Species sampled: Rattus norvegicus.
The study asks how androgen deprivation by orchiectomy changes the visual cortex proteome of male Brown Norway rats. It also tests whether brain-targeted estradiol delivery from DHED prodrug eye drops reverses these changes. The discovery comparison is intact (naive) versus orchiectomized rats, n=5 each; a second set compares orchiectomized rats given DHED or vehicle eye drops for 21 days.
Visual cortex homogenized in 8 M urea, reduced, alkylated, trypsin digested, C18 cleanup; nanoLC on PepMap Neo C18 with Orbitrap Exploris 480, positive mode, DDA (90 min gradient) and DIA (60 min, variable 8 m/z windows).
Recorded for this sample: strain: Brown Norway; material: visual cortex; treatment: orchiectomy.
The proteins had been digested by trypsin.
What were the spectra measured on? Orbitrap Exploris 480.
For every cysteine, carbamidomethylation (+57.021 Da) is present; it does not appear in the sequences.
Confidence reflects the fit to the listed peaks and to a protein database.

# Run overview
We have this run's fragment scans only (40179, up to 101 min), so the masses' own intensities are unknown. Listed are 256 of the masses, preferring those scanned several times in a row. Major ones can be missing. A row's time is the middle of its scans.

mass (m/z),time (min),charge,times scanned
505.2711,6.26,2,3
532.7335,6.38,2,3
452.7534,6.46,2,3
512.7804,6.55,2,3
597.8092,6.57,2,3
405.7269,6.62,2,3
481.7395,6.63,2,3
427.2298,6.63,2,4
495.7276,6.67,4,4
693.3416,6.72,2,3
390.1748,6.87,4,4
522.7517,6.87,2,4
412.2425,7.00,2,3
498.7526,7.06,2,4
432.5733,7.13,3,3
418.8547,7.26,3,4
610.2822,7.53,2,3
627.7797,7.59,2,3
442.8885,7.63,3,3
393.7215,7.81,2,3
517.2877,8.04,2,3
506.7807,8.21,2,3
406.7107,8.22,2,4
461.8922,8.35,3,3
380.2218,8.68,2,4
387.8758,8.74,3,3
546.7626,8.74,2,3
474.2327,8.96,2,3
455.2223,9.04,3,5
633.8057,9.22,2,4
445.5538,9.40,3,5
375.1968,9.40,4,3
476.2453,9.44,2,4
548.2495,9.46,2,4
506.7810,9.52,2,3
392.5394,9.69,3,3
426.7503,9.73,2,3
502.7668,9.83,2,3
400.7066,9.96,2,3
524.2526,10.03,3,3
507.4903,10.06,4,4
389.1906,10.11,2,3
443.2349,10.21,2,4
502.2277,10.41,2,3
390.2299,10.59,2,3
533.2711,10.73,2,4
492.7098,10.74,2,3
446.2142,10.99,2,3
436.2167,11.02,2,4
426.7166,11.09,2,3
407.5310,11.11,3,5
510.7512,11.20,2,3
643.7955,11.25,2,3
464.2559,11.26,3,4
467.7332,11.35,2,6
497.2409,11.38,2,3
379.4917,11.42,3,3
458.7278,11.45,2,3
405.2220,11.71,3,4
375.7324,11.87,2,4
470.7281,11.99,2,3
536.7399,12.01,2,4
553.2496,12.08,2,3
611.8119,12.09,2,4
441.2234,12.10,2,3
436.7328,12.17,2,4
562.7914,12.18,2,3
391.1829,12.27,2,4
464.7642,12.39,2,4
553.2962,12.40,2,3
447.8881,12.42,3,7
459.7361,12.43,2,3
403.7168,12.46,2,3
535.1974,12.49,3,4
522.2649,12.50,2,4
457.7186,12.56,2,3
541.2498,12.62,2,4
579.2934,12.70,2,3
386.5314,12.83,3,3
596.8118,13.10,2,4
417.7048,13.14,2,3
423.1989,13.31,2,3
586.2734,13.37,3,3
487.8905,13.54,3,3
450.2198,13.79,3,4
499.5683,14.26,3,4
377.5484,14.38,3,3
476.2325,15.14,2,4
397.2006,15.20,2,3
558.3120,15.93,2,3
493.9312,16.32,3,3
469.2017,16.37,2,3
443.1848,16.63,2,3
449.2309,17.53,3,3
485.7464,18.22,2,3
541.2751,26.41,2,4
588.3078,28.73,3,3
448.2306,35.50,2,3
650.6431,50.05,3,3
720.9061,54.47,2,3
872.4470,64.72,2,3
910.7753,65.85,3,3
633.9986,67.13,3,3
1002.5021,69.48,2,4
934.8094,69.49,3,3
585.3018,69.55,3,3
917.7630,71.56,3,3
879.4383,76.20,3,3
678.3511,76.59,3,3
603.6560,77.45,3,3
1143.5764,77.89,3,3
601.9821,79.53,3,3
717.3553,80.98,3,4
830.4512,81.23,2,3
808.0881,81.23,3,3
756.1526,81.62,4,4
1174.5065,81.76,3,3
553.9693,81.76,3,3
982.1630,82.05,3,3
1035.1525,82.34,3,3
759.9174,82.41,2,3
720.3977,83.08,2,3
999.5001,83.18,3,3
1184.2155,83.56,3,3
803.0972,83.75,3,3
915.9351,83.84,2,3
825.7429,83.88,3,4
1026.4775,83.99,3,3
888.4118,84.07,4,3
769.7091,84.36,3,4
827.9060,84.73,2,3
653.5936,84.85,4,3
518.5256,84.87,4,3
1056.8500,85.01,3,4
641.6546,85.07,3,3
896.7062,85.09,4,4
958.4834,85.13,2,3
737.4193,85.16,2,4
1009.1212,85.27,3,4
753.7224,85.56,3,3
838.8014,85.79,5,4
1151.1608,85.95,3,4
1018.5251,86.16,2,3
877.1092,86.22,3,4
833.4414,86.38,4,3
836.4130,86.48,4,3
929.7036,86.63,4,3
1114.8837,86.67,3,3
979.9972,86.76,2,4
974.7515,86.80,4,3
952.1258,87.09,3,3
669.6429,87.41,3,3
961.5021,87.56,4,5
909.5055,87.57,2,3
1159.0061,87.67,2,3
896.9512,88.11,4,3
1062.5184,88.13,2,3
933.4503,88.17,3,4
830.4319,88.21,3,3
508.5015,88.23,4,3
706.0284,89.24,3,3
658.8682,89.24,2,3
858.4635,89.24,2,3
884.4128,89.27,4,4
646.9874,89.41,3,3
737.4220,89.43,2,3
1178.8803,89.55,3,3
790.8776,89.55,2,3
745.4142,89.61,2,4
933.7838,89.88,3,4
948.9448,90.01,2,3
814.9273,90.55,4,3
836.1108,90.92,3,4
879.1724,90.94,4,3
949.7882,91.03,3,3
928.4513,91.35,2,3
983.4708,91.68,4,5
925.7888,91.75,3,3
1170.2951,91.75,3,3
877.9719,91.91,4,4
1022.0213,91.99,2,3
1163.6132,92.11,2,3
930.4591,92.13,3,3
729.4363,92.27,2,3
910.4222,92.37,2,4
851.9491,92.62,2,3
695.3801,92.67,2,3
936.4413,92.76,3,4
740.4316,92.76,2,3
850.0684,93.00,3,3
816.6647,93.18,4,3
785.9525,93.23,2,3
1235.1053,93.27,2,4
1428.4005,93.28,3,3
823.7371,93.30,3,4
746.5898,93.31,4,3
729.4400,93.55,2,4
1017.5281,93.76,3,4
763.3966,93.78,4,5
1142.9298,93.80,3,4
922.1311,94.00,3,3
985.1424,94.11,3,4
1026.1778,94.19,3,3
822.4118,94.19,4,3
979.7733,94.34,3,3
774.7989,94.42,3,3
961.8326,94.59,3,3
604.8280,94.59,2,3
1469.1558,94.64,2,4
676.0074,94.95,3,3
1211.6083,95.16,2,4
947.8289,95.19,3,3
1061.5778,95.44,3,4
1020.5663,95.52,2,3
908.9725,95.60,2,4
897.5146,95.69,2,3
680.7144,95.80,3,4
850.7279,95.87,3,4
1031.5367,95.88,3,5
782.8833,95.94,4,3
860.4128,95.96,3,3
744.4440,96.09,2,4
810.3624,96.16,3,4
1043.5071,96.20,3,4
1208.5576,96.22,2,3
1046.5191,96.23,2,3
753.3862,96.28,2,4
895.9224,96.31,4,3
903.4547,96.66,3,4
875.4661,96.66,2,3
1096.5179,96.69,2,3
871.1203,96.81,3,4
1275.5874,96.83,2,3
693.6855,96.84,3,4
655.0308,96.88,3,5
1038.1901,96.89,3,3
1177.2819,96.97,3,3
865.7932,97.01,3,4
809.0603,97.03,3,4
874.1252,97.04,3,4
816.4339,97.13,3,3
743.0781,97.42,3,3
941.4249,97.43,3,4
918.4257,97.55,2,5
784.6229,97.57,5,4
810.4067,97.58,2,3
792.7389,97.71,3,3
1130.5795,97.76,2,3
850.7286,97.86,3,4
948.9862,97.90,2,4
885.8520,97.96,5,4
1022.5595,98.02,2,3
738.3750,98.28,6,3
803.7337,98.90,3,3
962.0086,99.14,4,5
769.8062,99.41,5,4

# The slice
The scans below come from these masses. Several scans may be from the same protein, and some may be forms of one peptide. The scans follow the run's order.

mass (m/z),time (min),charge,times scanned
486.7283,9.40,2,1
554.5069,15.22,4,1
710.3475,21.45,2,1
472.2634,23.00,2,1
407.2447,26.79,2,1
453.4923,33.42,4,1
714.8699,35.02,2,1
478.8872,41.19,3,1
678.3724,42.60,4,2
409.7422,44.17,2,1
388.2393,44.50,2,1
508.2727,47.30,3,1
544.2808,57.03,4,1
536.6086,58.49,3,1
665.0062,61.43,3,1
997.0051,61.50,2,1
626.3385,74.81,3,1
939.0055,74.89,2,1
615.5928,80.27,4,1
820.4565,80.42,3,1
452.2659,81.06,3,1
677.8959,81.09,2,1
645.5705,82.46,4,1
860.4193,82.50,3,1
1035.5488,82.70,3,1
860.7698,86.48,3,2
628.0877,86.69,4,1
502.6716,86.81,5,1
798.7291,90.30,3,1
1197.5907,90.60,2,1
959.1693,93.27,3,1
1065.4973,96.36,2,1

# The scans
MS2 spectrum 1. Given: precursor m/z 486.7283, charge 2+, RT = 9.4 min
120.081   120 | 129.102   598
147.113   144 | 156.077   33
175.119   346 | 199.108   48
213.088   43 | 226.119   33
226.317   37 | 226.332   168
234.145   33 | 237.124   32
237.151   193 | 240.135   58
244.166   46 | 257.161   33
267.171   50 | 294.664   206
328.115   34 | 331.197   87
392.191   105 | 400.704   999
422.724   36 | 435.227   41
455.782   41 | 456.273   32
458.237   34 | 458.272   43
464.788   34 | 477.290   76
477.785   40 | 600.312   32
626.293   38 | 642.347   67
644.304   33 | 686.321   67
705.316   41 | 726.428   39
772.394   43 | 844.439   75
Putative peptide: GDPDDAARR
Confidence: probable
Protein: Neurochondrin (Ncdn, O35095)
Labelled peaks:
m/z 175.119: y1
m/z 213.088: DP internal
m/z 237.151: y4^2+
m/z 294.664: y5^2+
m/z 328.115: DPD internal
m/z 392.191: y7-NH3^2+
m/z 400.704: y7^2+
m/z 456.273: y4-NH3
m/z 626.293: PDDAAR internal
m/z 686.321: y6-NH3

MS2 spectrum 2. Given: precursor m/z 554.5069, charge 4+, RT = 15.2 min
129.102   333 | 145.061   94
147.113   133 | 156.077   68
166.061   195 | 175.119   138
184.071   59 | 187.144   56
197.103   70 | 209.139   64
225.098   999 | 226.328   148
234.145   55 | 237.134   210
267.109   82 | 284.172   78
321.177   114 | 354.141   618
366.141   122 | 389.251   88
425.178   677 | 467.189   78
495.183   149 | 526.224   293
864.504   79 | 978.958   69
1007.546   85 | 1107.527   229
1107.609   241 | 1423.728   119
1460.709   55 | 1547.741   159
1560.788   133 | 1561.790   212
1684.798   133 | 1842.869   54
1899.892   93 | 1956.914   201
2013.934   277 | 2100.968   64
Putative peptide: GGSGGGGTHSGDRN[Deamidated]GAQEKDTLR
Confidence: likely
Protein: Cilia- and flagella-associated protein 418 (Cfap418, Q6AY71), if the peptide is right
Labelled peaks:
m/z 175.119: y1
m/z 184.071: b3-H2O
m/z 389.251: y3
m/z 978.958: y19^2+
m/z 1460.709: y13
m/z 1547.741: y14
m/z 1684.798: y15
m/z 1842.869: y17
m/z 1899.892: y18
m/z 1956.914: y19
m/z 2013.934: y20
m/z 2100.968: y21

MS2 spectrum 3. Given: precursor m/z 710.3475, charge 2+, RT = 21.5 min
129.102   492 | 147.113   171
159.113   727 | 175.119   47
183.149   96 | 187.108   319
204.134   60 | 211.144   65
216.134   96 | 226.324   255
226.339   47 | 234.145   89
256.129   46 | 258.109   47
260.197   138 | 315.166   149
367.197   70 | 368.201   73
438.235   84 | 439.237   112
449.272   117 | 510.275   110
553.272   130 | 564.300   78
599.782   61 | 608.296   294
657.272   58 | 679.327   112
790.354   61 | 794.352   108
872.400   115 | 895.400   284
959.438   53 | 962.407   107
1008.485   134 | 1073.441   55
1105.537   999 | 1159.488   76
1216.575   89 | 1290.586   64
Putative peptide: SVQPLTDDDSKSK
Confidence: probable
Protein: Dual specificity calcium/calmodulin-dependent 3',5'-cyclic nucleotide phosphodiesterase 1B (Pde1b, Q01066)
Labelled peaks:
m/z 129.102: y1-H2O
m/z 147.113: y1
m/z 159.113: a2
m/z 183.149: PL-CO internal
m/z 187.108: b2
m/z 211.144: PL internal
m/z 216.134: y2-H2O
m/z 234.145: y2
m/z 315.166: b3
m/z 449.272: y4
m/z 553.272: y10^2+
m/z 564.300: y5
m/z 608.296: y11-H2O^2+
m/z 657.272: PLTDDD internal
m/z 679.327: y6
m/z 794.352: y7
m/z 895.400: y8
m/z 1008.485: y9
m/z 1105.537: y10
m/z 1216.575: y11-NH3
Further peaks fit a co-eluting peptide: KSIQGDGEGDGDLK, charge 2, m/z 709.84; its peaks: y2 260.197, y8 790.354, y10 962.407, b12 1159.488, y13 1290.586

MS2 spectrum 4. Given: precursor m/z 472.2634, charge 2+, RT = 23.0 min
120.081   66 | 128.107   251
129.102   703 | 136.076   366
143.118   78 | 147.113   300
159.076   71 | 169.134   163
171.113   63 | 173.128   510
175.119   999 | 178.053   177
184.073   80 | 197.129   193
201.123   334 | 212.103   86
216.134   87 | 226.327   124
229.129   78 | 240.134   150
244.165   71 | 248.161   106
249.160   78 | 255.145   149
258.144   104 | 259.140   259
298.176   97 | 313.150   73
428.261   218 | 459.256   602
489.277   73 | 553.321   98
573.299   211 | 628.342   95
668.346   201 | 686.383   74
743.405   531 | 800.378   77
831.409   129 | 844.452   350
Putative peptide: VTGLNPNTK
Confidence: confident
Protein: Contactin-2 (Cntn2, P22063)
Labelled peaks:
m/z 129.102: y1-H2O
m/z 147.113: y1
m/z 173.128: a2
m/z 201.123: b2
m/z 240.134: b3-H2O
m/z 248.161: y2
m/z 258.144: b3
m/z 313.150: PNT internal
m/z 459.256: y4
m/z 573.299: y5
m/z 686.383: y6
m/z 743.405: y7
m/z 844.452: y8

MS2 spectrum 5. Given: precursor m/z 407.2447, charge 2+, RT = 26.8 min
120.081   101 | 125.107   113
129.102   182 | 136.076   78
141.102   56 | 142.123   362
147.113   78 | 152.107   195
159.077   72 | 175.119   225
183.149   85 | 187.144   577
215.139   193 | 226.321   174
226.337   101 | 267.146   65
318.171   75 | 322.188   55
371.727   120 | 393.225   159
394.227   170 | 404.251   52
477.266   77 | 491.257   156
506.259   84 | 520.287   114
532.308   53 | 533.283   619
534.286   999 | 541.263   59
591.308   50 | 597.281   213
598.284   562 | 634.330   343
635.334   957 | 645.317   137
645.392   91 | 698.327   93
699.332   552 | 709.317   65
Putative peptide: APIQGLSK
Confidence: probable
Protein: Cilia- and flagella-associated protein 418 (Cfap418, Q6AY71)
Labelled peaks:
m/z 129.102: y1-H2O
m/z 141.102: a2
m/z 147.113: y1
m/z 371.727: y7^2+
m/z 404.251: y4
m/z 532.308: y5
m/z 645.392: y6

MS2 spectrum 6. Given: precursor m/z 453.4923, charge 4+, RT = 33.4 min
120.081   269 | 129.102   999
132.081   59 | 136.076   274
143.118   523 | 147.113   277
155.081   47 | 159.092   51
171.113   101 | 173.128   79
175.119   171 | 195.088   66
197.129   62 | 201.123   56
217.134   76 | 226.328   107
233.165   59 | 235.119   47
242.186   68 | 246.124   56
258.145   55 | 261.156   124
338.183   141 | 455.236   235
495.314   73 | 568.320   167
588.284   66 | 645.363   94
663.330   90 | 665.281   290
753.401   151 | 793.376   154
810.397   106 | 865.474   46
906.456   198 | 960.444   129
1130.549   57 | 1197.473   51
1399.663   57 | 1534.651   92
Putative peptide: GILKKGDECELLGHNK
Confidence: probable
Protein: Elongation factor Tu, mitochondrial (Tufm, P85834)
Labelled peaks:
m/z 129.102: y1-H2O
m/z 143.118: a2
m/z 147.113: y1
m/z 171.113: b2
m/z 261.156: y2
m/z 455.236: y4
m/z 568.320: y5
m/z 1130.549: b10
m/z 1399.663: y12

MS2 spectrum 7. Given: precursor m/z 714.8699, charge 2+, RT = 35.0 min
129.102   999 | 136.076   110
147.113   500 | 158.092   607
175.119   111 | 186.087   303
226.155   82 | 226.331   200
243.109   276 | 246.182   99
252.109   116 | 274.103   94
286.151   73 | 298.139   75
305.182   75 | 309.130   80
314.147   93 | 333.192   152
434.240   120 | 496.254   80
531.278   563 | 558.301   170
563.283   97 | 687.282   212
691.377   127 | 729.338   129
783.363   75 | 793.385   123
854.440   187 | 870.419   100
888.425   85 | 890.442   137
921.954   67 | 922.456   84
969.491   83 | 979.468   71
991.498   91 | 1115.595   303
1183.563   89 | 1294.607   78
Putative peptide: AGNAPKDEIESAVK
Confidence: probable
Protein: Tryptophan--tRNA ligase, cytoplasmic (Wars1, Q6P7B0)
Labelled peaks:
m/z 129.102: y1-H2O
m/z 147.113: y1
m/z 243.109: b3
m/z 246.182: y2
m/z 286.151: a4
m/z 314.147: b4
m/z 558.301: y10^2+
m/z 783.363: b8
m/z 890.442: y8
m/z 1115.595: y10
m/z 1183.563: b12
Further peaks fit a co-eluting peptide: NADGTVKYDSTHYKETWK, charge 3, m/z 715.01; its peaks: b2 186.087, y2 333.192, y3 434.240, y4 563.283, y5 691.377, y6 854.440, y7 991.498, y10 1294.607

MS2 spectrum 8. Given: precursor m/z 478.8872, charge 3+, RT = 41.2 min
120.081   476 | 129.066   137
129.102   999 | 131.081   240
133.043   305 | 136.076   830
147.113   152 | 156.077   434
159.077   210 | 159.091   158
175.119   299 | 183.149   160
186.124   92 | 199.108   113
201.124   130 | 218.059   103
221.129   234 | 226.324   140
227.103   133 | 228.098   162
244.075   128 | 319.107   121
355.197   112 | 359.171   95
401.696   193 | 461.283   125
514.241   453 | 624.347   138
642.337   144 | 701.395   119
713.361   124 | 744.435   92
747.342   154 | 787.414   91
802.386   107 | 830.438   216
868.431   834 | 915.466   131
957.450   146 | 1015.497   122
Putative peptide: TGCTFPEKPNFH
Confidence: confident
Protein: Adenosine kinase (Adk, A0A0G2K6X9)
Labelled peaks:
m/z 120.081: F immonium
m/z 131.081: a2
m/z 133.043: C(cam) immonium
m/z 156.077: y1
m/z 159.077: b2
m/z 319.107: b3
m/z 355.197: PEK internal
m/z 359.171: PNF internal
m/z 514.241: y4
m/z 642.337: y5
m/z 713.361: PEKPNF internal
m/z 868.431: y7
m/z 1015.497: y8
Further peaks fit a co-eluting peptide: YQDLGAYYSARK, charge 3, m/z 478.91; its peaks: y1 147.113, y4 461.283, y5 624.347, y6 787.414, y8 915.466

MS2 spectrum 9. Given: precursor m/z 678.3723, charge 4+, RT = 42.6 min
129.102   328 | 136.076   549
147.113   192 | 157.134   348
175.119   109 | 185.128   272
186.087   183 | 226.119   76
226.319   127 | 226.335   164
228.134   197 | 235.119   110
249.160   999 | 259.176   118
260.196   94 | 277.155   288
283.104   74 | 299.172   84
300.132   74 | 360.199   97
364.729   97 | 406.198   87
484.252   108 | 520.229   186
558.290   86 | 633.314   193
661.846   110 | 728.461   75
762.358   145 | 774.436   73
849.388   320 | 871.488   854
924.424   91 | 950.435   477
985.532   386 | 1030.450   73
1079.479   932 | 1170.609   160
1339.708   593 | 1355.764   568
Putative peptide: DKPHVNVGTIGHVDHGKTTLTAAITK
Confidence: possible
Protein: Elongation factor Tu, mitochondrial (Tufm, P85834), if the peptide is right
Labelled peaks:
m/z 129.102: y1-H2O
m/z 147.113: y1
m/z 226.119: b2-H2O
m/z 1339.708: y13-NH3

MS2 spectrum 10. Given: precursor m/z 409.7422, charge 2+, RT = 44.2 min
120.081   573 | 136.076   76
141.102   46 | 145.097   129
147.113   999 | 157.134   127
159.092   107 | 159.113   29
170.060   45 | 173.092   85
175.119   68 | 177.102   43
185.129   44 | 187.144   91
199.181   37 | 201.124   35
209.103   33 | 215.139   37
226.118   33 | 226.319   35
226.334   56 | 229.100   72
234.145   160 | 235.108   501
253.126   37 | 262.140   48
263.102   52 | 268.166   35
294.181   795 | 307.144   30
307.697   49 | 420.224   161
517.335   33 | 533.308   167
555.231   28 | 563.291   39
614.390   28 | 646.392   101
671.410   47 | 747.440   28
Putative peptide: ATILWSK
Confidence: confident
Protein: Contactin-2 (Cntn2, P22063)
Labelled peaks:
m/z 145.097: a2
m/z 147.113: y1
m/z 159.092: W immonium
m/z 173.092: b2
m/z 234.145: y2
m/z 268.166: b3-H2O
m/z 420.224: y3
m/z 533.308: y4
m/z 646.392: y5
m/z 747.440: y6

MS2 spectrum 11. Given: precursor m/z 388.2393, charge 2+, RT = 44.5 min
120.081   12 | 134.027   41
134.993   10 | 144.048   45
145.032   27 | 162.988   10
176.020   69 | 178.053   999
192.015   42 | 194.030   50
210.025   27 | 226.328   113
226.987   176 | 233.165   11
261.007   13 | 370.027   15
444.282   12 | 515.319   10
Putative peptide: LFAPSIK
Confidence: probable
Protein: Contactin-2 (Cntn2, P22063)
Labelled peaks:
m/z 120.081: F immonium
m/z 233.165: a2
m/z 444.282: y4
m/z 515.319: y5

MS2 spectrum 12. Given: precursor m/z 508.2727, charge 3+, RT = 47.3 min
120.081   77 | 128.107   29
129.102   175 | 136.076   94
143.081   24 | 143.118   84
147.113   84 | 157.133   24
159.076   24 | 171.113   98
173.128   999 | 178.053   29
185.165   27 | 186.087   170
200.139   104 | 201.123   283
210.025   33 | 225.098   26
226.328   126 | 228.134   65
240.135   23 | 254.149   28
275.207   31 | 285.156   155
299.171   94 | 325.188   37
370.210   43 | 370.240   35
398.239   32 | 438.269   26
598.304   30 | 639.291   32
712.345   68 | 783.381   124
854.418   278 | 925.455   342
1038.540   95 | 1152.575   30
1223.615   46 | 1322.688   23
Putative peptide: SLVANLAAANCYKK
Confidence: confident
Protein: Adenosine kinase (Adk, A0A0G2K6X9)
Labelled peaks:
m/z 129.102: y1-H2O
m/z 136.076: Y immonium
m/z 143.081: AA internal
m/z 143.118: VA-CO internal
m/z 147.113: y1
m/z 171.113: VA internal
m/z 173.128: a2
m/z 186.087: AN internal
m/z 200.139: NL-CO internal
m/z 201.123: b2
m/z 228.134: NL internal
m/z 275.207: y2
m/z 285.156: VAN internal
m/z 299.171: ANL internal
m/z 370.210: ANLA internal
m/z 398.239: LVAN internal
m/z 438.269: y3
m/z 598.304: y4
m/z 712.345: y5
m/z 783.381: y6
m/z 854.418: y7
m/z 925.455: y8
m/z 1038.540: y9
m/z 1152.575: y10
m/z 1223.615: y11
m/z 1322.688: y12

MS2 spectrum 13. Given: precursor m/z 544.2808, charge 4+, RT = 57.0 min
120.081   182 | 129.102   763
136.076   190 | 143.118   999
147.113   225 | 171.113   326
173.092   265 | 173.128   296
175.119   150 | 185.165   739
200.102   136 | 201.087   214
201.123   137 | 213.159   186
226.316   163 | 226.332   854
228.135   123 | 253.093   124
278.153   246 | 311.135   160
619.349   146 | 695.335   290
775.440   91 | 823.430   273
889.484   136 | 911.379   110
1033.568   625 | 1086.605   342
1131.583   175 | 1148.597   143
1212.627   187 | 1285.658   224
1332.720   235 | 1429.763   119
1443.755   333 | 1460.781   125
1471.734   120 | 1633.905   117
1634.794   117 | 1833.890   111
Putative peptide: LVQAQYWHDPIKEEVYR
Confidence: confident
Protein: Palmitoyl-protein thioesterase 1 (Ppt1, P45479)
Labelled peaks:
m/z 136.076: Y immonium
m/z 175.119: y1
m/z 185.165: a2
m/z 213.159: b2
m/z 695.335: y5
m/z 823.430: y6
m/z 1033.568: y8
m/z 1148.597: y9
m/z 1285.658: y10
m/z 1471.734: y11
m/z 1634.794: y12
m/z 1833.890: y14
Further peaks fit a co-eluting peptide: AVQSLDKNGVDLLMK, charge 3, m/z 544.30; its peaks: y1 147.113, b2 171.113, y2 278.153, y5 619.349, y7 775.440, y8 889.484, y12 1332.720, y13 1460.781

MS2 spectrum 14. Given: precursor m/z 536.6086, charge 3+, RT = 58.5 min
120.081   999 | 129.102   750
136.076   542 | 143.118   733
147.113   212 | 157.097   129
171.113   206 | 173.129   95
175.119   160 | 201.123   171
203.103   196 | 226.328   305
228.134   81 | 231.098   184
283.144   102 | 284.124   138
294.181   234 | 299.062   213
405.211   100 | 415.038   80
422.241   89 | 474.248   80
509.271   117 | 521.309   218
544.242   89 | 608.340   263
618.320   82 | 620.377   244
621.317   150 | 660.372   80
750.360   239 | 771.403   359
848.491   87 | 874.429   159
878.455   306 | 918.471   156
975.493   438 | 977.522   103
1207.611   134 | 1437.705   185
Putative peptide: AVTEETVKEFMAPR
Confidence: confident
Protein: Tryptophan--tRNA ligase, cytoplasmic (Wars1, Q6P7B0)
Labelled peaks:
m/z 120.081: F immonium
m/z 143.118: a2
m/z 171.113: b2
m/z 175.119: y1
m/z 405.211: KEF internal
m/z 474.248: y4
m/z 621.317: y5
m/z 750.360: y6
m/z 878.455: y7
m/z 977.522: y8
m/z 1207.611: y10
m/z 1437.705: y12
Further peaks fit a co-eluting peptide: TTKPYPADIVVQFK, charge 3, m/z 536.30; its peaks: y1 147.113, b2 203.103, y2 294.181, y3 422.241, y4 521.309, y5 620.377, y7 848.491, b8 874.429

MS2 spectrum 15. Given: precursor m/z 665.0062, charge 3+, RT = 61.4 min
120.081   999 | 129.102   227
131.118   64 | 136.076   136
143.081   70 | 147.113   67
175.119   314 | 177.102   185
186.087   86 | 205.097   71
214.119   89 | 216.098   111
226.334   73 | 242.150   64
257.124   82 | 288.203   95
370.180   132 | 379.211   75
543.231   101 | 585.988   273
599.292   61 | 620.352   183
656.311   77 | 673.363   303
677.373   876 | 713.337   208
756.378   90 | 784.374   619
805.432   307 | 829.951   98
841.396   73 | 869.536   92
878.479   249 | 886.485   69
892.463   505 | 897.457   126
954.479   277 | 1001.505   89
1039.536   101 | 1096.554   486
Putative peptide: LQHGYNAIGFSQGGQFLR
Confidence: confident
Protein: Palmitoyl-protein thioesterase 1 (Ppt1, P45479)
Labelled peaks:
m/z 120.081: F immonium
m/z 136.076: Y immonium
m/z 175.119: y1
m/z 177.102: GF-CO internal
m/z 186.087: NA internal
m/z 205.097: GF internal
m/z 216.098: SQ internal
m/z 242.150: b2
m/z 288.203: y2
m/z 379.211: b3
m/z 599.292: b5
m/z 620.352: y5
m/z 677.373: y6
m/z 713.337: b6
m/z 756.378: a7
m/z 784.374: b7
m/z 805.432: y7
m/z 892.463: y8
m/z 897.457: b8
m/z 954.479: b9
m/z 1039.536: y9
m/z 1096.554: y10

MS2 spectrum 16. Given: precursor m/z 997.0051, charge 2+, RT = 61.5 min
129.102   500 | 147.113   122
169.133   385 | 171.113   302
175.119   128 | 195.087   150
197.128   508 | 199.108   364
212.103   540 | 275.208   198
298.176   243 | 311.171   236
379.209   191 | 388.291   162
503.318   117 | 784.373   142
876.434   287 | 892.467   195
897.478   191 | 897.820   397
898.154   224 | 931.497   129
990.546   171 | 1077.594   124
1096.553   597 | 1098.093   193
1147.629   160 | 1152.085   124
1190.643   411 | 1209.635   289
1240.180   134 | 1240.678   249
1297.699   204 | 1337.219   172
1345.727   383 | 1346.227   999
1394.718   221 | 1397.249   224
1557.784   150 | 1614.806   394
The same neutral mass as scan 15, in a different charge state and at about the same time. The peaks in common include scan 15's b3, b7, y1, y8 and y10.
Putative peptide: LQHGYNAIGFSQGGQFLR
Confidence: probable
Protein: Palmitoyl-protein thioesterase 1 (Ppt1, P45479)
Labelled peaks:
m/z 175.119: y1
m/z 379.209: b3
m/z 784.373: b7
m/z 876.434: y16^2+
m/z 892.467: y8
m/z 1096.553: y10
m/z 1209.635: y11
m/z 1394.718: y13
m/z 1557.784: y14
m/z 1614.806: y15

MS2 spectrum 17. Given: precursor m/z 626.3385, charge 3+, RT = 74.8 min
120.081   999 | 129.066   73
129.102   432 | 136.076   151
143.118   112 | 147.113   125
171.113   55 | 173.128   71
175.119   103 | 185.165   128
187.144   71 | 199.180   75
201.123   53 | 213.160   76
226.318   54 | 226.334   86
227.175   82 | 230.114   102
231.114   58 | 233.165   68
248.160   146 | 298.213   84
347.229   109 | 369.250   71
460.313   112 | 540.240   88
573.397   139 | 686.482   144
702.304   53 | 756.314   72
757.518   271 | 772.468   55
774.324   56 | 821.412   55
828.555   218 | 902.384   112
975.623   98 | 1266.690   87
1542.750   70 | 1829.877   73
Putative peptide: EAKNDSEQFAALLLVTK
Confidence: confident
Protein: Neurochondrin (Ncdn, O35095)
Labelled peaks:
m/z 120.081: F immonium
m/z 129.102: y1-H2O
m/z 147.113: y1
m/z 173.128: VT-CO internal
m/z 185.165: LV-CO internal
m/z 199.180: LL-CO internal
m/z 201.123: VT internal
m/z 213.160: LV internal
m/z 227.175: LL internal
m/z 248.160: y2
m/z 298.213: ALL internal
m/z 347.229: y3
m/z 369.250: AALL internal
m/z 460.313: y4
m/z 540.240: b5-H2O
m/z 573.397: y5
m/z 686.482: y6
m/z 756.314: b7-H2O
m/z 757.518: y7
m/z 774.324: b7
m/z 828.555: y8
m/z 902.384: b8
m/z 975.623: y9

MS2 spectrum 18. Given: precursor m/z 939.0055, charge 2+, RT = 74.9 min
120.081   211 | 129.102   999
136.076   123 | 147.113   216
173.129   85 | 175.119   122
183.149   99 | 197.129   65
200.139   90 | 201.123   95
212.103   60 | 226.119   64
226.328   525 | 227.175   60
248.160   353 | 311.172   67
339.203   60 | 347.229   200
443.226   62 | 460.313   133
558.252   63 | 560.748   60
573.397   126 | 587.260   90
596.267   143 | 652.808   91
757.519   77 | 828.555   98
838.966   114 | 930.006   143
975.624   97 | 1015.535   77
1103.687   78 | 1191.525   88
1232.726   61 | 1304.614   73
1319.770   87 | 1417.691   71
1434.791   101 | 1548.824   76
Same neutral mass as scan 17, at another charge and at about the same time. Shared peaks include scan 17's y1, y2, y3, y4, y5, y7, y8 and y9.
Putative peptide: EAKNDSEQFAALLLVTK
Confidence: confident
Protein: Neurochondrin (Ncdn, O35095)
Labelled peaks:
m/z 120.081: F immonium
m/z 129.102: y1-H2O
m/z 147.113: y1
m/z 173.129: VT-CO internal
m/z 200.139: AK internal
m/z 201.123: VT internal
m/z 227.175: LL internal
m/z 248.160: y2
m/z 311.172: b3-H2O
m/z 347.229: y3
m/z 443.226: b4
m/z 460.313: y4
m/z 558.252: b5
m/z 560.748: b10^2+
m/z 573.397: y5
m/z 587.260: b11-H2O^2+
m/z 596.267: b11^2+
m/z 652.808: b12^2+
m/z 757.519: y7
m/z 828.555: y8
m/z 838.966: y15^2+
m/z 930.006: prec-H2O^2+
m/z 975.624: y9
m/z 1103.687: y10
m/z 1191.525: b11
m/z 1232.726: y11
m/z 1304.614: b12
m/z 1417.691: b13
m/z 1434.791: y13
m/z 1548.824: y14

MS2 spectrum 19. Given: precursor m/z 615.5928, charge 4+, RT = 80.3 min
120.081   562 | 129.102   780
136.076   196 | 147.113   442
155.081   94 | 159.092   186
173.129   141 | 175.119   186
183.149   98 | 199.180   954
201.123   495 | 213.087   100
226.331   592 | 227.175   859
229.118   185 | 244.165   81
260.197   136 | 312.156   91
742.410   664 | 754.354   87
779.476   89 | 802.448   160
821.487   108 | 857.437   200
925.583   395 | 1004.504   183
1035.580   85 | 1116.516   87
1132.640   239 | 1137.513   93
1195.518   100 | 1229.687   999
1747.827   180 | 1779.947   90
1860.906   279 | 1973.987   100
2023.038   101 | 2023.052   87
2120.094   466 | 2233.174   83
Putative peptide: LLLPGWCHLTVEDGPREILIK
Confidence: probable
Protein: Neurochondrin (Ncdn, O35095)
Labelled peaks:
m/z 129.102: y1-H2O
m/z 147.113: y1
m/z 159.092: W immonium
m/z 199.180: a2
m/z 227.175: b2
m/z 260.197: y2
m/z 925.583: y8
m/z 1779.947: y15
m/z 1973.987: b17
m/z 2023.038: y17
m/z 2120.094: y18
m/z 2233.174: y19

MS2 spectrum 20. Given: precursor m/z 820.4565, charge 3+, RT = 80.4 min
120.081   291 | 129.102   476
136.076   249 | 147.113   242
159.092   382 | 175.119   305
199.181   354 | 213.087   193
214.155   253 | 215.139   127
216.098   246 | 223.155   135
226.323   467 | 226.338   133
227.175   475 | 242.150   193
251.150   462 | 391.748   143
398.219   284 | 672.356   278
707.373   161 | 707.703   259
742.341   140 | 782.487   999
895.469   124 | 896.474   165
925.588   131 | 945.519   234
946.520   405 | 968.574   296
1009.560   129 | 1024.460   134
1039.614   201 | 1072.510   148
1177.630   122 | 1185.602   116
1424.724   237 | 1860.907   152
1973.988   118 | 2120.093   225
Same neutral mass as scan 19, at another charge and at about the same time. The peaks in common include scan 19's b2, b17, y1, y8 and y18.
Putative peptide: LLLPGWCHLTVEDGPREILIK
Confidence: probable
Protein: Neurochondrin (Ncdn, O35095)
Labelled peaks:
m/z 129.102: y1-H2O
m/z 147.113: y1
m/z 159.092: W immonium
m/z 199.181: a2
m/z 227.175: b2
m/z 707.373: y18^3+
m/z 707.703: y18^3+ isotope
m/z 925.588: y8
m/z 1973.988: b17
m/z 2120.093: y18

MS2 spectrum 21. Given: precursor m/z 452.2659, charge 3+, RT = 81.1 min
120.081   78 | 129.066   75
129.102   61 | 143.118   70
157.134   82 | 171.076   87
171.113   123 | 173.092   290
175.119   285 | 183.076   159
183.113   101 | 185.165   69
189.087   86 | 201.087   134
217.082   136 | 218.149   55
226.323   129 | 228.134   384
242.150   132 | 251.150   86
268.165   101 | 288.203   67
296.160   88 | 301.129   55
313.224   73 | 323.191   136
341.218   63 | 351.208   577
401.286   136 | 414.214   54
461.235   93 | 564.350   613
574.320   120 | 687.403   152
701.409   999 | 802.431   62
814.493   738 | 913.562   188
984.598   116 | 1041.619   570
Putative peptide: EAIGAVIHYLLR
Confidence: confident
Protein: Neurochondrin (Ncdn, O35095)
Labelled peaks:
m/z 129.066: GA internal
m/z 143.118: IG-CO internal
m/z 171.113: IG internal
m/z 173.092: a2
m/z 175.119: y1
m/z 183.076: b2-H2O
m/z 201.087: b2
m/z 228.134: GAV internal
m/z 242.150: AIG internal
m/z 251.150: IH internal
m/z 288.203: y2
m/z 296.160: b3-H2O
m/z 301.129: HY internal
m/z 341.218: IGAV internal
m/z 351.208: y5^2+
m/z 401.286: y3
m/z 414.214: IHY internal
m/z 564.350: y4
m/z 701.409: y5
m/z 814.493: y6
m/z 913.562: y7
m/z 984.598: y8
m/z 1041.619: y9

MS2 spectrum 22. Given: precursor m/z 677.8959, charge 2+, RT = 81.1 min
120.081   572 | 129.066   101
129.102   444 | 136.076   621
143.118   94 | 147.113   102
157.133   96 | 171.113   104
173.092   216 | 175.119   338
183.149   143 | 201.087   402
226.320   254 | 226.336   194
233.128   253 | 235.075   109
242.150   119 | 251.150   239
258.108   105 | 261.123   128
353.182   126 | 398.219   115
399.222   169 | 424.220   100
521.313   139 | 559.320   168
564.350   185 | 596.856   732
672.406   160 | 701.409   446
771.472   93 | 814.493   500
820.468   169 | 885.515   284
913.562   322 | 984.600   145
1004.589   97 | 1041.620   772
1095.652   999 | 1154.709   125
The same neutral mass as scan 21, in a different charge state and at about the same time. Recurring here: scan 21's b2, y1, y4, y5, y6, y7, y8 and y9.
Putative peptide: EAIGAVIHYLLR
Confidence: confident
Protein: Neurochondrin (Ncdn, O35095)
Labelled peaks:
m/z 129.066: GA internal
m/z 136.076: Y immonium
m/z 143.118: IG-CO internal
m/z 171.113: IG internal
m/z 173.092: a2
m/z 175.119: y1
m/z 201.087: b2
m/z 242.150: AIG internal
m/z 251.150: IH internal
m/z 353.182: b4-H2O
m/z 424.220: b5-H2O
m/z 521.313: y9^2+
m/z 564.350: y4
m/z 701.409: y5
m/z 814.493: y6
m/z 913.562: y7
m/z 984.600: y8
m/z 1041.620: y9
m/z 1154.709: y10

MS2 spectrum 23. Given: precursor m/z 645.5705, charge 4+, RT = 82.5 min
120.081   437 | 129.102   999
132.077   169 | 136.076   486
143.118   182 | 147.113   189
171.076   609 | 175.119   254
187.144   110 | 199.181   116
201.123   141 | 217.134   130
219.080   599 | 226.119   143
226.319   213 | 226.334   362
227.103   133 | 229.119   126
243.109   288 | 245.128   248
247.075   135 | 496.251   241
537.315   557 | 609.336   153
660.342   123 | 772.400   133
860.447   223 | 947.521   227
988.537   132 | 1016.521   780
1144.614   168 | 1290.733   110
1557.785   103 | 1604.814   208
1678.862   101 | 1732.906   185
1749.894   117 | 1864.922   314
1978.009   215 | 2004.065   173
Putative peptide: DMNQILDAYENKKPFYLYTGR
Confidence: confident
Protein: Tryptophan--tRNA ligase, cytoplasmic (Wars1, Q6P7B0)
Labelled peaks:
m/z 120.081: F immonium
m/z 136.076: Y immonium
m/z 175.119: y1
m/z 201.123: LD-CO internal
m/z 217.134: PF-CO internal
m/z 219.080: a2
m/z 229.119: LD internal
m/z 243.109: NQ internal
m/z 245.128: PF internal
m/z 247.075: b2
m/z 496.251: y4
m/z 609.336: y5
m/z 772.400: y6
m/z 1016.521: y8
m/z 1144.614: y9
m/z 1678.862: y13
m/z 1749.894: y14
m/z 1864.922: y15
m/z 1978.009: y16

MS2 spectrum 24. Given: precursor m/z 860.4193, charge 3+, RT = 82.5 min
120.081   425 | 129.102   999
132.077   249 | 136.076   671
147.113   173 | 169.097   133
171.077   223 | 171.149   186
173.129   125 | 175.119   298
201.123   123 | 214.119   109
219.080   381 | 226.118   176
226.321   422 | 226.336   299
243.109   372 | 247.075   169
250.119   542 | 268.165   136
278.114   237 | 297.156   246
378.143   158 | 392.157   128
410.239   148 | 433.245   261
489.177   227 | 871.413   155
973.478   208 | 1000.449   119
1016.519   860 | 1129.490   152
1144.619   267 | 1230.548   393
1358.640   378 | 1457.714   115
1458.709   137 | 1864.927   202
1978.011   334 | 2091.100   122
The same neutral mass as scan 23, at another charge and at about the same time. Recurring here: scan 23's b2, y1, y8, y9, y15 and y16.
Putative peptide: DMNQILDAYENKKPFYLYTGR
Confidence: probable
Protein: Tryptophan--tRNA ligase, cytoplasmic (Wars1, Q6P7B0)
Labelled peaks:
m/z 120.081: F immonium
m/z 136.076: Y immonium
m/z 175.119: y1
m/z 219.080: a2
m/z 247.075: b2
m/z 489.177: b4
m/z 1016.519: y8
m/z 1144.619: y9
m/z 1864.927: y15
m/z 1978.011: y16
m/z 2091.100: y17
Further peaks fit a co-eluting peptide: NYNQPSEVTDRYDLGQVVKTEEFCEIFR, charge 4, m/z 859.91; its peaks: b2 278.114, b3 392.157, y6 871.413, y9 1230.548, y10 1358.640, y11 1457.714

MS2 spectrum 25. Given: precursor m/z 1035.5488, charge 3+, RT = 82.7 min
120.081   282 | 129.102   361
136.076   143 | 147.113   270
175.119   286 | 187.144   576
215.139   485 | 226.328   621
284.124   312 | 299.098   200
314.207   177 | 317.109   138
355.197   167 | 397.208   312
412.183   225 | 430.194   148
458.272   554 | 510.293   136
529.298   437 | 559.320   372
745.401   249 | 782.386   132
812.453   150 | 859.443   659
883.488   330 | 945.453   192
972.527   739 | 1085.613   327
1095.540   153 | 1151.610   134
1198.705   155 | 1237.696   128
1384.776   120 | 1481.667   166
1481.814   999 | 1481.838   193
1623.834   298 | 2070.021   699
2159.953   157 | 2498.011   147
Putative peptide: TKEAVPSVAPSGLSGGGGAPGELIINWTPVSR
Confidence: probable
Protein: Contactin-2 (Cntn2, P22063)
Labelled peaks:
m/z 175.119: y1
m/z 284.124: PGE internal
m/z 355.197: AVPS internal
m/z 397.208: EAVP internal
m/z 458.272: y4
m/z 510.293: PGELI internal
m/z 529.298: b5
m/z 559.320: y5
m/z 745.401: y6
m/z 812.453: b8
m/z 859.443: y7
m/z 883.488: b9
m/z 972.527: y8
m/z 1085.613: y9
m/z 1198.705: y10
m/z 1481.814: y13
m/z 1623.834: b19

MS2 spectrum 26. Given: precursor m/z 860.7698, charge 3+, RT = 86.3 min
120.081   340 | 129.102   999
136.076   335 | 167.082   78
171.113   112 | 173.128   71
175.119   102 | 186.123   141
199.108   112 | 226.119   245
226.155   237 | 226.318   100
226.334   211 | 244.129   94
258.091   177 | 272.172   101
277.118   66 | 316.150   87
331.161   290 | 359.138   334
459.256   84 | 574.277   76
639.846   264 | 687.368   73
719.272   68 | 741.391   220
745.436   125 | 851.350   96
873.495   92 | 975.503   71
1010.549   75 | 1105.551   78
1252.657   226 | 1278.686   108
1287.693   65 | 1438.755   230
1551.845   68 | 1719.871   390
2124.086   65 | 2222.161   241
Putative peptide: CPTPPMMTLISVGGQHQGVFGLPR
Confidence: probable
Protein: Palmitoyl-protein thioesterase 1 (Ppt1, P45479)
Labelled peaks:
m/z 120.081: F immonium
m/z 175.119: y1
m/z 226.119: SVG-H2O internal
m/z 244.129: SVG internal
m/z 258.091: b2
m/z 272.172: y2
m/z 359.138: b3
m/z 574.277: PMMTL internal
m/z 741.391: y21^3+
m/z 745.436: y7
m/z 873.495: y8
m/z 1010.549: y9
m/z 1252.657: y12
m/z 1438.755: y14
m/z 1551.845: y15
m/z 2222.161: y21

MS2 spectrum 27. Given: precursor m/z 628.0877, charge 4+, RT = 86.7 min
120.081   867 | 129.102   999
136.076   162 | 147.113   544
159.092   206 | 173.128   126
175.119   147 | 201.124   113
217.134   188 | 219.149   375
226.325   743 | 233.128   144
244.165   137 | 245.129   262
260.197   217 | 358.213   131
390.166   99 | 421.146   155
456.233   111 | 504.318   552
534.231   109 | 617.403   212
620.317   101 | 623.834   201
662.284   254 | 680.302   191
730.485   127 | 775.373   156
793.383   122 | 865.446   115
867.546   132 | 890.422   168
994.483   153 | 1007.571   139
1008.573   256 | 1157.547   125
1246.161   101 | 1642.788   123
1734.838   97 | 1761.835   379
Putative peptide: EGDHLQISKEWFTAHIIPFLK
Confidence: probable
Protein: Palmitoyl-protein thioesterase 1 (Ppt1, P45479)
Labelled peaks:
m/z 120.081: F immonium
m/z 129.102: y1-H2O
m/z 147.113: y1
m/z 159.092: W immonium
m/z 173.128: IS-CO internal
m/z 201.124: IS internal
m/z 217.134: PF-CO internal
m/z 245.129: PF internal
m/z 260.197: y2
m/z 358.213: IPF internal
m/z 421.146: b4-H2O
m/z 504.318: y4
m/z 534.231: b5-H2O
m/z 617.403: y5
m/z 623.834: prec-NH3^4+
m/z 662.284: b6-H2O
m/z 680.302: b6
m/z 730.485: y6
m/z 775.373: b7-H2O
m/z 793.383: b7
m/z 867.546: y7
m/z 890.422: b15^2+
m/z 1642.788: b14
m/z 1761.835: b15-H2O

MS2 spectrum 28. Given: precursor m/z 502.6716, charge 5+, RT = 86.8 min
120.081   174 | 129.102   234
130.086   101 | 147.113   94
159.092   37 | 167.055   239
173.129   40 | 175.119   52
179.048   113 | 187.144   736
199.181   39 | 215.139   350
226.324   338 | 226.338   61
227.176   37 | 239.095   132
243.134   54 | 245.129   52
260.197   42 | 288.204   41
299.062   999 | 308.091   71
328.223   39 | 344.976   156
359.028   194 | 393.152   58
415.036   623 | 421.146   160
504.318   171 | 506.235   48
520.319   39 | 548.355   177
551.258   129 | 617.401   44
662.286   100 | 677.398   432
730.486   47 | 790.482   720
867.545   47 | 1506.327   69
The same neutral mass as scan 27, at another charge and at about the same time. Shared peaks include that scan's y1, y2, y4, y5, y6 and y7.
Putative peptide: EGDHLQISKEWFTAHIIPFLK
Confidence: probable
Protein: Palmitoyl-protein thioesterase 1 (Ppt1, P45479)
Labelled peaks:
m/z 120.081: F immonium
m/z 129.102: y1-H2O
m/z 130.086: y1-NH3
m/z 147.113: y1
m/z 159.092: W immonium
m/z 260.197: y2
m/z 421.146: b4-H2O
m/z 504.318: y4
m/z 520.319: y9^2+
m/z 617.401: y5
m/z 662.286: b6-H2O
m/z 730.486: y6
m/z 867.545: y7
Further peaks fit a co-eluting peptide: TLIEFLLR, charge 2, m/z 502.81; its peaks: y1 175.119, b2 215.139, y2 288.204, b3 328.223, y4 548.355, y5 677.398, y6 790.482

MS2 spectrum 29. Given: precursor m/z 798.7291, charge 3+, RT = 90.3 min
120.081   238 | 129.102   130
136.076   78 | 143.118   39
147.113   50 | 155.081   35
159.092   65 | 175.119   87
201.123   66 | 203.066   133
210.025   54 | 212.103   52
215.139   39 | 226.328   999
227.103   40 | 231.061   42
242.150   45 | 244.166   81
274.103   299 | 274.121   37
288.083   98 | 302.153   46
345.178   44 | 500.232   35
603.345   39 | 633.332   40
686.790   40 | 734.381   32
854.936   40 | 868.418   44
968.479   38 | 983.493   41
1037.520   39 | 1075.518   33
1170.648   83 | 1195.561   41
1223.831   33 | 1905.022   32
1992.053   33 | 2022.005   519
Putative peptide: SDAVPSEVRDWLASTFTQQTR
Confidence: probable
Protein: Dual specificity calcium/calmodulin-dependent 3',5'-cyclic nucleotide phosphodiesterase 1B (Pde1b, Q01066)
Labelled peaks:
m/z 120.081: F immonium
m/z 159.092: W immonium
m/z 175.119: y1
m/z 203.066: b2
m/z 274.103: b3
m/z 633.332: y5
m/z 854.936: y14^2+
m/z 968.479: y8
m/z 2022.005: y17

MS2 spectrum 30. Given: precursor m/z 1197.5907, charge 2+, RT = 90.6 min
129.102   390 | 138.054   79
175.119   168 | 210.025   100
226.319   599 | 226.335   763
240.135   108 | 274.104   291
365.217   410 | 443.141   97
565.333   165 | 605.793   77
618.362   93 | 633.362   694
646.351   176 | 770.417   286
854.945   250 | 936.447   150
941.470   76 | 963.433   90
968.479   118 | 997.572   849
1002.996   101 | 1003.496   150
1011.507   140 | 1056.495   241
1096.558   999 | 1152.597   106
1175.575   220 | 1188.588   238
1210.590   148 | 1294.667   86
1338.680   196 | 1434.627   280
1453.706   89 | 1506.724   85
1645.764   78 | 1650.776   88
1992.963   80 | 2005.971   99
The same neutral mass as scan 29, at another charge and at about the same time. The peaks in common include that scan's b3, y1, y8 and y14^2+.
Putative peptide: SDAVPSEVRDWLASTFTQQTR
Confidence: probable
Protein: Dual specificity calcium/calmodulin-dependent 3',5'-cyclic nucleotide phosphodiesterase 1B (Pde1b, Q01066)
Labelled peaks:
m/z 175.119: y1
m/z 274.104: b3
m/z 854.945: y14^2+
m/z 941.470: b9
m/z 968.479: y8
m/z 1002.996: y17-NH3^2+
m/z 1003.496: y17-NH3^2+ isotope
m/z 1011.507: y17^2+
m/z 1056.495: b10
m/z 1096.558: y19^2+
m/z 1152.597: y10
m/z 1188.588: prec-H2O^2+
m/z 1338.680: y11
m/z 1453.706: y12

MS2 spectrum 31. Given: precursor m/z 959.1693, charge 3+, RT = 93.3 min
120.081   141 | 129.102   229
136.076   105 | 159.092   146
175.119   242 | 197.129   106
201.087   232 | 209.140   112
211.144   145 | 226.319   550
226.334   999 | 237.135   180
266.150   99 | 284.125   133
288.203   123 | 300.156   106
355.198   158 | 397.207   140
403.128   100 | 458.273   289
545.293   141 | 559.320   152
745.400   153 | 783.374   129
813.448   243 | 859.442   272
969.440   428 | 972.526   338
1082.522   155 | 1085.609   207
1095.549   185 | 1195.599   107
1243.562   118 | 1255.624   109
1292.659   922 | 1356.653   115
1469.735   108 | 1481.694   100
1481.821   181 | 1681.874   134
Relative to scan 25, the neutral mass is about 229.14 Da lighter. Recurring here: that scan's y1, y4, y5, y6, y7, y8, y9 and y13. Shifted by that mass: scan 25's b5 to 300.156 (b3 here).
Putative peptide: EAVPSVAPSGLSGGGGAPGELIINWTPVSR
Confidence: probable
Protein: Contactin-2 (Cntn2, P22063)
Labelled peaks:
m/z 159.092: W immonium
m/z 175.119: y1
m/z 201.087: b2
m/z 284.125: PGE internal
m/z 300.156: b3
m/z 355.198: AVPS internal
m/z 397.207: b4
m/z 458.273: y4
m/z 559.320: y5
m/z 745.400: y6
m/z 859.442: y7
m/z 972.526: y8
m/z 1085.609: y9
m/z 1481.821: y13

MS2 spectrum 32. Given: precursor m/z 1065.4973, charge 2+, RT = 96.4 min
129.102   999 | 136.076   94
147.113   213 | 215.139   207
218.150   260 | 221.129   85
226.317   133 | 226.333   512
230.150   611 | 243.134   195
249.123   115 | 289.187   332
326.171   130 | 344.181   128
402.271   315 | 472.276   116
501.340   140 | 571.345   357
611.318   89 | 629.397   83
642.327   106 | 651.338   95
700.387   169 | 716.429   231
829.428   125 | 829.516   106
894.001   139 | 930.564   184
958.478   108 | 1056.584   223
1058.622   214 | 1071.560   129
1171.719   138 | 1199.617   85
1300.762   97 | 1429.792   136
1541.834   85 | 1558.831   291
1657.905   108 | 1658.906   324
Putative peptide: TFIFSDLEYMGQSPGFYK
Confidence: possible
Protein: Tryptophan--tRNA ligase, cytoplasmic (Wars1, Q6P7B0), if the peptide is right
Labelled peaks:
m/z 129.102: y1-H2O
m/z 136.076: Y immonium
m/z 147.113: y1
m/z 221.129: a2
m/z 249.123: b2
m/z 611.318: y5
Further peaks fit a co-eluting peptide: ELTKVEEEIQTLSQVLAAK, charge 2, m/z 1065.09; its peaks: y2 218.150, b2 243.134, y3 289.187, b3 344.181, y4 402.271, b4 472.276, y5 501.340, b5 571.345, y6 629.397, b6 700.387, y7 716.429, b7 829.428, y8 829.516, y9 930.564, b8 958.478, y10 1058.622, b9 1071.560, b10 1199.617, y13 1429.792, y14 1558.831, y15 1657.905

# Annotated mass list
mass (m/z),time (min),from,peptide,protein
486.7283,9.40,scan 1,GDPDDAARR,Ncdn
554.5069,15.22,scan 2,GGSGGGGTHSGDRN[Deamidated]GAQEKDTLR (uncertain),"Cfap418, if the peptide is right"
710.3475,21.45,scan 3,SVQPLTDDDSKSK,Pde1b
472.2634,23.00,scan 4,VTGLNPNTK,Cntn2
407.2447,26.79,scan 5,APIQGLSK,Cfap418
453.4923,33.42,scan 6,GILKKGDECELLGHNK,Tufm
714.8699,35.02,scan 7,AGNAPKDEIESAVK,Wars1
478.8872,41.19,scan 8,TGCTFPEKPNFH,Adk
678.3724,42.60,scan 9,DKPHVNVGTIGHVDHGKTTLTAAITK (uncertain),"Tufm, if the peptide is right"
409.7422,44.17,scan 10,ATILWSK,Cntn2
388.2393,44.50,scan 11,LFAPSIK,Cntn2
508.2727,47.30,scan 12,SLVANLAAANCYKK,Adk
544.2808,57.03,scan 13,LVQAQYWHDPIKEEVYR,Ppt1
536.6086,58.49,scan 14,AVTEETVKEFMAPR,Wars1
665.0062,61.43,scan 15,LQHGYNAIGFSQGGQFLR,Ppt1
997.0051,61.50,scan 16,LQHGYNAIGFSQGGQFLR,Ppt1
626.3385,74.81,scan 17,EAKNDSEQFAALLLVTK,Ncdn
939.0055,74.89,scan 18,EAKNDSEQFAALLLVTK,Ncdn
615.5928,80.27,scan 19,LLLPGWCHLTVEDGPREILIK,Ncdn
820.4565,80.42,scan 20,LLLPGWCHLTVEDGPREILIK,Ncdn
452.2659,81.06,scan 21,EAIGAVIHYLLR,Ncdn
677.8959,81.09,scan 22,EAIGAVIHYLLR,Ncdn
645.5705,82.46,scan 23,DMNQILDAYENKKPFYLYTGR,Wars1
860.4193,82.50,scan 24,DMNQILDAYENKKPFYLYTGR,Wars1
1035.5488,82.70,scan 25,TKEAVPSVAPSGLSGGGGAPGELIINWTPVSR,Cntn2
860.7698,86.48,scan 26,CPTPPMMTLISVGGQHQGVFGLPR,Ppt1
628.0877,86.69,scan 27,EGDHLQISKEWFTAHIIPFLK,Ppt1
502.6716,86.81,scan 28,EGDHLQISKEWFTAHIIPFLK,Ppt1
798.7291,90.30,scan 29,SDAVPSEVRDWLASTFTQQTR,Pde1b
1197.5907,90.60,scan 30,SDAVPSEVRDWLASTFTQQTR,Pde1b
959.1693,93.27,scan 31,EAVPSVAPSGLSGGGGAPGELIINWTPVSR,Cntn2
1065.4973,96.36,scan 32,TFIFSDLEYMGQSPGFYK (uncertain),"Wars1, if the peptide is right"

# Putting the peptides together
- Scans 1, 17, 18, 19, 20, 21 and 22: 4 peptides of Neurochondrin (Ncdn, O35095). These scans cover residues 45-61, 141-149, 370-381 and 463-483 of its 729 residues.
- Scans 3, 29 and 30: 2 peptides of Dual specificity calcium/calmodulin-dependent 3',5'-cyclic nucleotide phosphodiesterase 1B (Pde1b, Q01066). These scans cover residues 89-109 and 442-454 of its 535 residues.
- Scans 4, 10, 11, 25 and 31: 5 peptides of Contactin-2 (Cntn2, P22063). These scans cover residues 238-244, 450-456, 707-738 and 877-885 of its 1040 residues.
- Scans 7, 14, 23 and 24: 3 peptides of Tryptophan--tRNA ligase, cytoplasmic (Wars1, Q6P7B0). These scans cover residues 32-45, 146-166 and 455-468 of its 481 residues. Scan 32 may belong here too.
- Scans 8 and 12: 2 peptides of Adenosine kinase (Adk, A0A0G2K6X9). These scans cover residues 191-204 and 392-403 of its 403 residues.
- Scans 13, 15, 16, 26, 27 and 28: 4 peptides of Palmitoyl-protein thioesterase 1 (Ppt1, P45479). These scans cover residues 105-122, 128-151, 180-196 and 286-306 of its 306 residues.